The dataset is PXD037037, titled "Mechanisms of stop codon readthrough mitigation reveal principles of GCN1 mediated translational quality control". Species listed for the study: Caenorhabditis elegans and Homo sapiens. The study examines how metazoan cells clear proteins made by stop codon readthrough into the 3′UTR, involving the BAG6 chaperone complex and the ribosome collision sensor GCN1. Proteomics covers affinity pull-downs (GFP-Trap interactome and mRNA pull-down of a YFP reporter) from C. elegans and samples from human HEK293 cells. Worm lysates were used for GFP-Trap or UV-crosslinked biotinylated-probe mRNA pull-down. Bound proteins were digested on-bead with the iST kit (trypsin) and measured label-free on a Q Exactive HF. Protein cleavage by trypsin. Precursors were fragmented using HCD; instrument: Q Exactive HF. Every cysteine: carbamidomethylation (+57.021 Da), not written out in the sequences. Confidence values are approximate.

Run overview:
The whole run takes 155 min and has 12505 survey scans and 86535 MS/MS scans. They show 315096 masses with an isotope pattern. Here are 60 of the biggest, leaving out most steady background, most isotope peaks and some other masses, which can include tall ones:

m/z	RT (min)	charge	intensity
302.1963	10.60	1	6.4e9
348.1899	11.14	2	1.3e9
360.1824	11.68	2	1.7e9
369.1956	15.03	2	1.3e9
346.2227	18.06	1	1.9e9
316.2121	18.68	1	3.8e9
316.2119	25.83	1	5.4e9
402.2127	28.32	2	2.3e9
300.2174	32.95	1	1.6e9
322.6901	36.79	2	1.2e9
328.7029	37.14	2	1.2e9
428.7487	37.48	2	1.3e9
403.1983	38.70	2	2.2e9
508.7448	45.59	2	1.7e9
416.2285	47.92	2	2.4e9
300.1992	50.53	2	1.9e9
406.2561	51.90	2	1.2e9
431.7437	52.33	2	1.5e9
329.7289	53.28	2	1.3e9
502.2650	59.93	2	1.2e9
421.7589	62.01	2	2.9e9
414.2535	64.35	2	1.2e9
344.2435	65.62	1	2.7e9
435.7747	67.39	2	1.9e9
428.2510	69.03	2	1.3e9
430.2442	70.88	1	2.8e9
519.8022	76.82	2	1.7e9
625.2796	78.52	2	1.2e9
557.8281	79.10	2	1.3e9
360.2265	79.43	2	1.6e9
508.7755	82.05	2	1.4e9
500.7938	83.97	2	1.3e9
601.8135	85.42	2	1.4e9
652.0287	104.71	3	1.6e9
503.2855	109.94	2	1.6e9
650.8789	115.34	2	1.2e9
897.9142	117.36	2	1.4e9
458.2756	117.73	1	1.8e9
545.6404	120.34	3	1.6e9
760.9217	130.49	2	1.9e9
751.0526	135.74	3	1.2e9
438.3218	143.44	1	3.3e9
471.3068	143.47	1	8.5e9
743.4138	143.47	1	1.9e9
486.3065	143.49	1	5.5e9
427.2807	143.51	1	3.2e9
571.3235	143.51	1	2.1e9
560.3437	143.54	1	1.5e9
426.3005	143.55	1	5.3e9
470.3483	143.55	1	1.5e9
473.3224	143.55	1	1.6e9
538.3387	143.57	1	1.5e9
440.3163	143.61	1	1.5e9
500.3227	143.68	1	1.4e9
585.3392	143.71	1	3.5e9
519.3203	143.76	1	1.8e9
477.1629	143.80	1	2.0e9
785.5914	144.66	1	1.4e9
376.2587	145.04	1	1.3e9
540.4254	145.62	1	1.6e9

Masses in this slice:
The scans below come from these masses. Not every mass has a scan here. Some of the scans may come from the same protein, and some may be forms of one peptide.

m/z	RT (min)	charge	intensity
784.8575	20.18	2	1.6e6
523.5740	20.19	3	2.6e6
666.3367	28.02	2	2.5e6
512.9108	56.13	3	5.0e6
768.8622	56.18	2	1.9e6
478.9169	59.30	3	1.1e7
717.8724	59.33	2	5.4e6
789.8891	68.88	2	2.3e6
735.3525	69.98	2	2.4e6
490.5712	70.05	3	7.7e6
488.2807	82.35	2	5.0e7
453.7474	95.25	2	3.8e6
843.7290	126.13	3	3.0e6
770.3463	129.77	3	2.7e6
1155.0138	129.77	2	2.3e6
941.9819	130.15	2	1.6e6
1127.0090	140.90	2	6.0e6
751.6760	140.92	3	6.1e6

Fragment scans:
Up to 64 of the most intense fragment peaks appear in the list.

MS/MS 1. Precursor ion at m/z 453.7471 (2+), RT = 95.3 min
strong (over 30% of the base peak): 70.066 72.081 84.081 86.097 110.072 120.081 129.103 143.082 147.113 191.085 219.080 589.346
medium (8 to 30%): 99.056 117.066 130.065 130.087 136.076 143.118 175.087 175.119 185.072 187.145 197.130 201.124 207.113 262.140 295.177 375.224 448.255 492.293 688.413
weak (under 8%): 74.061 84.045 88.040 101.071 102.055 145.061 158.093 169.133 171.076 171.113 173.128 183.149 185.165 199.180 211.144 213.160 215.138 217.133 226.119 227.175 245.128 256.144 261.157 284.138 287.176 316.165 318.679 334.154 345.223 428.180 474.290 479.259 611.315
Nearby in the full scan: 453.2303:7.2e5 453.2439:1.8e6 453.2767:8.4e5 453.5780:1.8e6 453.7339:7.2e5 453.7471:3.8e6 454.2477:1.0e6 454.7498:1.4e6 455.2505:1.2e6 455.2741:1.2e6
Fragment ions:
175.119 → y1
345.223 → y3
492.293 → y4
589.346 → y5
295.177 → y5²⁺
688.413 → y6
219.080 → b2
158.093 → y1-NH3
191.085 → a2
316.165 → PFA internal
70.066 → imm. P
72.081 → imm. V
120.081 → imm. F
Likeliest peptide: SMVPFAVR
Estimated confidence: very high
Source protein: 3-ketoacyl-CoA thiolase, mitochondrial (acaa-2, O45552)

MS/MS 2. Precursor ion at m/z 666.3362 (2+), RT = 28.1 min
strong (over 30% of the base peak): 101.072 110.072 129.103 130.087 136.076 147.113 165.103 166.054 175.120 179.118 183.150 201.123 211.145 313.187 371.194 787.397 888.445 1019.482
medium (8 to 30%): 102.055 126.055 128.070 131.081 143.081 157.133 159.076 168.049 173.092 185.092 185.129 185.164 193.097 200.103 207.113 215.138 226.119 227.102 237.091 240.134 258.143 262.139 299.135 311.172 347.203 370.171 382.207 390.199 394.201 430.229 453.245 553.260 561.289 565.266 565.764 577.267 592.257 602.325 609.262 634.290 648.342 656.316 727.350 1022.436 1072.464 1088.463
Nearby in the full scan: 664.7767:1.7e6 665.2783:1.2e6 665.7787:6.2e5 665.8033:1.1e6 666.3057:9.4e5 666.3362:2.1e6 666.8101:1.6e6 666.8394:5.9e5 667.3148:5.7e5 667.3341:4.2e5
Fragment ions:
147.113 → y1
787.397 → y6
394.201 → y6²⁺
888.445 → y7
1019.482 → y8
185.129 → b2
313.187 → b3
129.103 → y1-H2O
130.087 → y1-NH3
258.143 → y2-H2O
565.266 → y9-H2O²⁺
565.764 → y9-NH3²⁺
157.133 → a2
101.072 → imm. Q
102.055 → imm. E
Likeliest peptide: LAQMTPEEREK
Estimated confidence: very high
Source protein: NUCleoBindin homolog (nucb-1, Q8MQ51)

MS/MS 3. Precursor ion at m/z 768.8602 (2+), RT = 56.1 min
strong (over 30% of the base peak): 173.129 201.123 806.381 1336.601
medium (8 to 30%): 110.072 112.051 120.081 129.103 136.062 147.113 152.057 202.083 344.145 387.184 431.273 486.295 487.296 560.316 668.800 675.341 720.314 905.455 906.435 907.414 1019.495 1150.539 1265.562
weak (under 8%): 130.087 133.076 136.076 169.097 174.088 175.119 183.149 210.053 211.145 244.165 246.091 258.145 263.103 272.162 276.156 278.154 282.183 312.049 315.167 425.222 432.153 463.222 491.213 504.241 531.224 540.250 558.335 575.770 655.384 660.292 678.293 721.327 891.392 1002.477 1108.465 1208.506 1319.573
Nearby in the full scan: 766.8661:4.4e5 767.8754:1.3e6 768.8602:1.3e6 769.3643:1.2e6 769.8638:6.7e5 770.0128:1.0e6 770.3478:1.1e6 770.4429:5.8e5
Fragment ions:
147.113 → y1
431.273 → y3
560.316 → y4
675.341 → y5
806.381 → y6
905.455 → y7
1019.495 → y8
1150.539 → y9
575.770 → y9²⁺
1265.562 → y10
1336.601 → y11
668.800 → y11²⁺
201.123 → b2
272.162 → b3
387.184 → b4
129.103 → y1-H2O
130.087 → y1-NH3
1002.477 → y8-NH3
1319.573 → y11-NH3
660.292 → y11-NH3²⁺
173.129 → a2
244.165 → a3
246.091 → MN internal
432.153 → ADMN internal
Likeliest peptide: TVADMNVMDEQRK
Estimated confidence: very high
Source protein: NUCleoBindin homolog (nucb-1, Q8MQ51)

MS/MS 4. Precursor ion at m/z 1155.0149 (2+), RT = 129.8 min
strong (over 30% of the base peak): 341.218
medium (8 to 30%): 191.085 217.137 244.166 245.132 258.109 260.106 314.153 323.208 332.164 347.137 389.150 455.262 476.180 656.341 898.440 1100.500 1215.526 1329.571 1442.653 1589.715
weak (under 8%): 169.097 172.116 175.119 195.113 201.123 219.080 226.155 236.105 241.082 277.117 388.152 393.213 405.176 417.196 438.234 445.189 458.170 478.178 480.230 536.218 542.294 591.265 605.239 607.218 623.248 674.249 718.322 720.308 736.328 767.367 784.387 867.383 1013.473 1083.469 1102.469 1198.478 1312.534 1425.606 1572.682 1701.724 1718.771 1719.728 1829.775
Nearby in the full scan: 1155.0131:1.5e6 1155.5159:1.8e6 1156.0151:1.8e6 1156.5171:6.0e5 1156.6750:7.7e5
Fragment ions:
244.166 → y2
341.218 → y3
455.262 → y4
542.294 → y5
656.341 → y6
784.387 → y7
898.440 → y8
1013.473 → y9
1100.500 → y10
1215.526 → y11
1329.571 → y12
1442.653 → y13
1589.715 → y14
1718.771 → y15
245.132 → b2
332.164 → b3
591.265 → b5
720.308 → b6
867.383 → b7
226.155 → y2-H2O
323.208 → y3-H2O
438.234 → y4-NH3
767.367 → y7-NH3
1083.469 → y10-NH3
1312.534 → y12-NH3
1572.682 → y14-NH3
1701.724 → y15-NH3
1829.775 → y16-NH3
314.153 → b3-H2O
445.189 → b4-H2O
217.137 → a2
191.085 → SM-CO internal
195.113 → PP internal
201.123 → IS internal
219.080 → SM internal
258.109 → QE internal
260.106 → MQ internal
277.117 → EF internal
347.137 → SMQ internal
389.150 → MQE internal
405.176 → QEF internal
476.180 → SMQE internal
536.218 → MQEF internal
Likeliest peptide: MISMQEFLNDSDNQNSNPPK
Estimated confidence: very high
Source protein: NUCleoBindin homolog (nucb-1, Q8MQ51)

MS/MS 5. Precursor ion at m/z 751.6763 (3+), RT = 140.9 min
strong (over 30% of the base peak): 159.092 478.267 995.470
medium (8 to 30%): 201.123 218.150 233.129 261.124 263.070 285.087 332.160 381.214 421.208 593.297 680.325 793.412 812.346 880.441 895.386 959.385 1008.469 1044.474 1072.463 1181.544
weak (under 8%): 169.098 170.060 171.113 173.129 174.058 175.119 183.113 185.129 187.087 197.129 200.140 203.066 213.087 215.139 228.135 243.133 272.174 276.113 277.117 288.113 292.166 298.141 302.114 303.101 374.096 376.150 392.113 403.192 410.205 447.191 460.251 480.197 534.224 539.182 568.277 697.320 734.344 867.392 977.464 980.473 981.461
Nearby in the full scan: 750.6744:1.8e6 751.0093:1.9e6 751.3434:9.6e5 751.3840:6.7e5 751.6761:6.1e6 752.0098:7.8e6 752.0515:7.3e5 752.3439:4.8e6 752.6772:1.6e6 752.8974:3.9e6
Fragment ions:
218.150 → y2
381.214 → y3
478.267 → y4
593.297 → y5
680.325 → y6
793.412 → y7
880.441 → y8
995.470 → y9
1181.544 → y10
292.166 → b2
421.208 → b3
568.277 → b4
697.320 → b5
812.346 → b6
959.385 → b7
480.197 → b7²⁺
1072.463 → b8
200.140 → y2-H2O
201.123 → y2-NH3
977.464 → y9-H2O
895.386 → b7-CH4SO
1008.469 → b8-CH4SO
1044.474 → a8
203.066 → DS internal
213.087 → DP internal
233.129 → PY-CO internal
261.124 → PY internal
263.070 → DM[+15.9949] internal
277.117 → EF internal
302.114 → WD internal
332.160 → PYA internal
376.150 → DPY internal
392.113 → EDM[+15.9949] internal
447.191 → DPYA internal
539.182 → FEDM[+15.9949] internal
159.092 → imm. W
Likeliest peptide: KYEFEDM[+15.9949]LWDSLSDPYAK
Estimated confidence: very high
Source protein: 3-ketoacyl-CoA thiolase, mitochondrial (acaa-2, O45552)

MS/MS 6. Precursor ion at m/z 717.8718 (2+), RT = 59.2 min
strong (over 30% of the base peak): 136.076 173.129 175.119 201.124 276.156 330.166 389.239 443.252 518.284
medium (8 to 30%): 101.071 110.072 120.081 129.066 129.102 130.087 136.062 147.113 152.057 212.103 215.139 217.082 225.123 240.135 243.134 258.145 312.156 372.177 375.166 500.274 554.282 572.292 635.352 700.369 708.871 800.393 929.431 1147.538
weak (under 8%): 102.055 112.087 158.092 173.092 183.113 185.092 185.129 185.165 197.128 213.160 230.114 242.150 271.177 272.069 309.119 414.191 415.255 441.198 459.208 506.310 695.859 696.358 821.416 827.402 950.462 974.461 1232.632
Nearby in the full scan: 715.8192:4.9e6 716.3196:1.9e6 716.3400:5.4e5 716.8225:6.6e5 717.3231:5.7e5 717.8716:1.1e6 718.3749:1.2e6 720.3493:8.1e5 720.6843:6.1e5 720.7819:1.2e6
Fragment ions:
175.119 → y1
506.310 → y4
635.352 → y5
821.416 → y7
950.462 → y8
201.124 → b2
800.393 → b7
929.431 → b8
1147.538 → b10
158.092 → y1-NH3
271.177 → y2-NH3
183.113 → b2-H2O
173.129 → a2
708.871 → parent-H2O²⁺
101.071 → imm. Q
102.055 → imm. E
112.087 → imm. R-NH3
120.081 → imm. F
Likeliest peptide: VTRQEADEFALR
Estimated confidence: very high
Source protein: 3-ketoacyl-CoA thiolase, mitochondrial (acaa-2, O45552)

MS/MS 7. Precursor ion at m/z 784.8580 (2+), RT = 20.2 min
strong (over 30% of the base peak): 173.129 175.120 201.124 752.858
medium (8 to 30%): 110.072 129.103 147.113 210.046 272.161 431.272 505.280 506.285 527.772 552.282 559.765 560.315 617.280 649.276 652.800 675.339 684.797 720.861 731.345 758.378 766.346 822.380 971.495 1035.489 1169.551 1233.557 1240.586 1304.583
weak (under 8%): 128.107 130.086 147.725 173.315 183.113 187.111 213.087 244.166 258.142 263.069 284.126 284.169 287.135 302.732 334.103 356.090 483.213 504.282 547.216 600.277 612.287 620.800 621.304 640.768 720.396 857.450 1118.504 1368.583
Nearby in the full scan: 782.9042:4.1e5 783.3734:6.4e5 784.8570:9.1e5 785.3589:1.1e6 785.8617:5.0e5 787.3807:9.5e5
Compared with scan 3, the neutral mass is about 32.00 Da heavier. Recurring here: scan 3's b2, b3, y1, y3, y4 and y5. Shifted by that mass, divided by the ion's charge: scan 3's y11 to 1368.583, y11²⁺ to 684.797.
Fragment ions:
147.113 → y1
431.272 → y3
560.315 → y4
675.339 → y5
822.380 → y6
1035.489 → y8
649.276 → y10²⁺
1368.583 → y11
684.797 → y11²⁺
201.124 → b2
272.161 → b3
129.103 → y1-H2O
130.086 → y1-NH3
758.378 → y6-CH4SO
857.450 → y7-CH4SO
971.495 → y8-CH4SO
1233.557 → y10-CH4SO
617.280 → y10-CH4SO²⁺
640.768 → y10-NH3²⁺
1304.583 → y11-CH4SO
652.800 → y11-CH4SO²⁺
183.113 → b2-H2O
173.129 → a2
244.166 → a3
752.858 → parent-CH4SO²⁺
Likeliest peptide: TVADM[+15.9949]NVM[+15.9949]DEQRK
Estimated confidence: very high
Source protein: NUCleoBindin homolog (nucb-1, Q8MQ51)

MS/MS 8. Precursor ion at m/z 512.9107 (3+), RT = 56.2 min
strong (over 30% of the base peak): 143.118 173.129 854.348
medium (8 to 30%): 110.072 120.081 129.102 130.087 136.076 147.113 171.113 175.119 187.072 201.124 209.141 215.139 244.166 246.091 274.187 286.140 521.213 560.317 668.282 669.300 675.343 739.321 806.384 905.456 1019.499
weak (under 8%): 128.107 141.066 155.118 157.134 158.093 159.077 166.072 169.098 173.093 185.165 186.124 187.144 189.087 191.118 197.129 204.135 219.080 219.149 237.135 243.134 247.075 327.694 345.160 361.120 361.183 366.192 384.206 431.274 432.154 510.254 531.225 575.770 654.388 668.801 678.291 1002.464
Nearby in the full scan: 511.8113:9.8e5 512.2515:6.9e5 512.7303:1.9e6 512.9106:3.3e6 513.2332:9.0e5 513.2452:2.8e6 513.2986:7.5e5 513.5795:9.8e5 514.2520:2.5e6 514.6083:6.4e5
Same neutral mass as scan 3, at another charge and at about the same time. Shared peaks include that scan's y3, y4, y5, y6, y7, y8, y9²⁺ and y11²⁺.
Fragment ions:
147.113 → y1
431.274 → y3
560.317 → y4
675.343 → y5
806.384 → y6
905.456 → y7
1019.499 → y8
510.254 → y8²⁺
575.770 → y9²⁺
668.801 → y11²⁺
201.124 → b2
129.102 → y1-H2O
130.087 → y1-NH3
1002.464 → y8-NH3
173.129 → a2
244.166 → a3
286.140 → VAD internal
345.160 → MNV internal
361.120 → DMN internal
432.154 → ADMN internal
Likeliest peptide: TVADMNVMDEQRK
Estimated confidence: very high
Source protein: NUCleoBindin homolog (nucb-1, Q8MQ51)

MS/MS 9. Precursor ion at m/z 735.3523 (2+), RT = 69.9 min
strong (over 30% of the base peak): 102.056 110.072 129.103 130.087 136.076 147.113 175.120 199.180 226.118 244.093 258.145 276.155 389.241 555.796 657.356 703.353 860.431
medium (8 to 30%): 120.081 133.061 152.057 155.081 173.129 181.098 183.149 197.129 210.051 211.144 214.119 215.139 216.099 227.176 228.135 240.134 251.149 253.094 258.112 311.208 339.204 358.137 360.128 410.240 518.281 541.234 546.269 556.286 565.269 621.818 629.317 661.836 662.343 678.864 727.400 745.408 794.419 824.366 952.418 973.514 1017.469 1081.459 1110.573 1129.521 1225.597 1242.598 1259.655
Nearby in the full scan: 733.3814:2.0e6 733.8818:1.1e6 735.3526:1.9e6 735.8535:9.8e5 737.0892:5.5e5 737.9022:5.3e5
Fragment ions:
147.113 → y1
276.155 → y2
389.241 → y3
518.281 → y4
745.408 → y6
860.431 → y7
973.514 → y8
1110.573 → y9
555.796 → y9²⁺
1225.597 → y10
661.836 → y11²⁺
360.128 → b3
824.366 → b7
952.418 → b8
1081.459 → b9
541.234 → b9²⁺
129.103 → y1-H2O
130.087 → y1-NH3
258.145 → y2-H2O
629.317 → y5-NH3
727.400 → y6-H2O
181.098 → b2-CH4SO
546.269 → b5-CH4SO
1017.469 → b9-CH4SO
703.353 → parent-CH4SO²⁺
102.056 → imm. E
110.072 → imm. H
662.343 → y11²⁺ isotope
Likeliest peptide: M[+15.9949]PDHLDVQELEK
Estimated confidence: very high
Source protein: NUCleoBindin homolog (nucb-1, Q8MQ51)

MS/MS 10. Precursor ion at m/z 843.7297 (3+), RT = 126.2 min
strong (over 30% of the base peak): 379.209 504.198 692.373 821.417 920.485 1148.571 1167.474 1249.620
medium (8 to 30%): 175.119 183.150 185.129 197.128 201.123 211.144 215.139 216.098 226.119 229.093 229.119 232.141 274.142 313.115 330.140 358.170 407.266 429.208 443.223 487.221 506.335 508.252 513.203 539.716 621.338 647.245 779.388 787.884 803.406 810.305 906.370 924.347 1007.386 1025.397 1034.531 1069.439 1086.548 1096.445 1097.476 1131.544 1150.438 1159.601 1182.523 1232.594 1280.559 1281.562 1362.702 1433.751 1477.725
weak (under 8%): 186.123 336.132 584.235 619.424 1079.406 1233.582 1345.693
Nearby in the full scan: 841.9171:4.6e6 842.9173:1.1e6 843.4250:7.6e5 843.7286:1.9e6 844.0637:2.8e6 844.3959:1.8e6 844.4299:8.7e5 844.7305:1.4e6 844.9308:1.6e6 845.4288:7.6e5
Fragment ions:
175.119 → y1
232.141 → y2
379.209 → y3
508.252 → y4
621.338 → y5
692.373 → y6
821.417 → y7
920.485 → y8
1034.531 → y9
1148.571 → y10
1249.620 → y11
1362.702 → y12
1433.751 → y13
358.170 → b3
487.221 → b4
647.245 → b5
810.305 → b6
924.347 → b7
1025.397 → b8
513.203 → b8²⁺
1096.445 → b9
1167.474 → b10
584.235 → b10²⁺
1280.559 → b11
1131.544 → y10-NH3
1232.594 → y11-NH3
226.119 → b2-NH3
1007.386 → b8-H2O
504.198 → b8-H2O²⁺
1079.406 → b9-NH3
539.716 → b9-H2O²⁺
1150.438 → b10-NH3
185.129 → AI internal
197.128 → IT-H2O internal
201.123 → VE-CO internal
215.139 → IT internal
216.098 → NT internal
229.093 → NN internal
229.119 → VE internal
330.140 → TNN internal
429.208 → TNNV internal
443.223 → ITNN internal
1281.562 → b11 isotope
Likeliest peptide: KNDECYNTAAITNNVEALEFGR
Estimated confidence: very high
Source protein: ER membrane protein complex subunit 6 (emc-6, Q7KPW6)

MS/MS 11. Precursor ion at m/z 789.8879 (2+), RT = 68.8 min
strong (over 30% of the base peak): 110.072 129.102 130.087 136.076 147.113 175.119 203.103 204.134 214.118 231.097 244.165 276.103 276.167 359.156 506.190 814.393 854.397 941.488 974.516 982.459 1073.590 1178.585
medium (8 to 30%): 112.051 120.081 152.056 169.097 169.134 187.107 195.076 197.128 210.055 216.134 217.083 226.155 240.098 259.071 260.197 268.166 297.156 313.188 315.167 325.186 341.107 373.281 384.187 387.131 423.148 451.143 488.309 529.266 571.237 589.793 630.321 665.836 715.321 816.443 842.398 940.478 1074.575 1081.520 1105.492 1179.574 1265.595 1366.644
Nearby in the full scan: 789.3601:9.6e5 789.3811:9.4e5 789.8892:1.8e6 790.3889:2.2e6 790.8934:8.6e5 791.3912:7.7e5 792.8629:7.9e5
Fragment ions:
147.113 → y1
260.197 → y2
373.281 → y3
488.309 → y4
816.443 → y7
974.516 → y9
1073.590 → y10
231.097 → b2
359.156 → b3
506.190 → b4
129.102 → y1-H2O
130.087 → y1-NH3
665.836 → y12-H2O²⁺
203.103 → a2
Likeliest peptide: TEQM[+15.9949]VGTEQADLIK
Estimated confidence: very high
Source protein: Piwi-like protein (sago-1, A0A0T7CIX3)

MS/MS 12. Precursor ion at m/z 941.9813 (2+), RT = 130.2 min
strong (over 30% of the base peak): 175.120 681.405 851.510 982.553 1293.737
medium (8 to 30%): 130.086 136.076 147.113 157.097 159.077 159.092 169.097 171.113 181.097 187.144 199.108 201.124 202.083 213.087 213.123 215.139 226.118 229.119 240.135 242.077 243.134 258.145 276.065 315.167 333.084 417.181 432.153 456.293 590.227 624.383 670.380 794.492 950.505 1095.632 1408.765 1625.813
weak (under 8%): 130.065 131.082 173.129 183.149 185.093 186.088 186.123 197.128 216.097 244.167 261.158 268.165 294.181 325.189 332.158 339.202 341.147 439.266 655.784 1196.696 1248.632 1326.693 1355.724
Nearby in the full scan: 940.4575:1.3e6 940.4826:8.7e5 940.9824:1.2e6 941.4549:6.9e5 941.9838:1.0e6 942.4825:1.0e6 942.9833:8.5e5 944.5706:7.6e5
Fragment ions:
175.120 → y1
456.293 → y4
624.383 → y6
681.405 → y7
794.492 → y8
851.510 → y9
982.553 → y10
1095.632 → y11
1196.696 → y12
1293.737 → y13
1408.765 → y14
1625.813 → y16
159.077 → b2
258.145 → b3
315.167 → b4
590.227 → b6
439.266 → y4-NH3
240.135 → b3-H2O
131.082 → a2
157.097 → VG internal
169.097 → PA internal
171.113 → AV internal
181.097 → PT-H2O internal
185.093 → DP-CO internal
187.144 → TI-CO internal
197.128 → TI-H2O internal
199.108 → PT internal
213.087 → DP internal
215.139 → TI internal
226.118 → GPA internal
268.165 → IGP internal
276.065 → CD internal
325.189 → GIGP internal
333.084 → GCD internal
339.202 → IGPA internal
432.153 → VGCD internal
Likeliest peptide: SAVGCDPTIMGIGPAPAIR
Estimated confidence: very high
Source protein: 3-ketoacyl-CoA thiolase, mitochondrial (acaa-2, O45552)

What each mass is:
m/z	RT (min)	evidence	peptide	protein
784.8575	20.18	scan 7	TVADM[+15.9949]NVM[+15.9949]DEQRK	nucb-1
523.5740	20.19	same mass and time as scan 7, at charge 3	TVADM[+15.9949]NVM[+15.9949]DEQRK	nucb-1
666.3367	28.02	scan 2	LAQMTPEEREK	nucb-1
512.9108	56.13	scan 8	TVADMNVMDEQRK	nucb-1
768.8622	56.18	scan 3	TVADMNVMDEQRK	nucb-1
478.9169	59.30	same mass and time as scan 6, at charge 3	VTRQEADEFALR	acaa-2
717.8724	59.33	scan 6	VTRQEADEFALR	acaa-2
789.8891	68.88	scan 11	TEQM[+15.9949]VGTEQADLIK	sago-1
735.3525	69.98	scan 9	M[+15.9949]PDHLDVQELEK	nucb-1
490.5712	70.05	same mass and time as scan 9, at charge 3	M[+15.9949]PDHLDVQELEK	nucb-1
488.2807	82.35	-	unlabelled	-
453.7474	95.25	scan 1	SMVPFAVR	acaa-2
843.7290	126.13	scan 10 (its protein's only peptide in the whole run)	KNDECYNTAAITNNVEALEFGR	emc-6 (rests on one peptide)
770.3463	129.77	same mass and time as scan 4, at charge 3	MISMQEFLNDSDNQNSNPPK	nucb-1
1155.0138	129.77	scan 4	MISMQEFLNDSDNQNSNPPK	nucb-1
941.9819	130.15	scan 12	SAVGCDPTIMGIGPAPAIR	acaa-2
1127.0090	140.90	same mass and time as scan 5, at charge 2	KYEFEDM[+15.9949]LWDSLSDPYAK	acaa-2
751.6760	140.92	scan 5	KYEFEDM[+15.9949]LWDSLSDPYAK	acaa-2

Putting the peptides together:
- Scans 1, 5, 6 and 12: 4 peptides of 3-ketoacyl-CoA thiolase, mitochondrial (acaa-2, O45552). These scans cover residues 122-129, 140-157, 173-184 and 281-299 of its 394 residues.
- Scans 2, 3, 4, 7, 8 and 9: 4 peptides of NUCleoBindin homolog (nucb-1, Q8MQ51). These scans cover residues 150-161, 174-186, 204-214 and 324-343 of its 467 residues.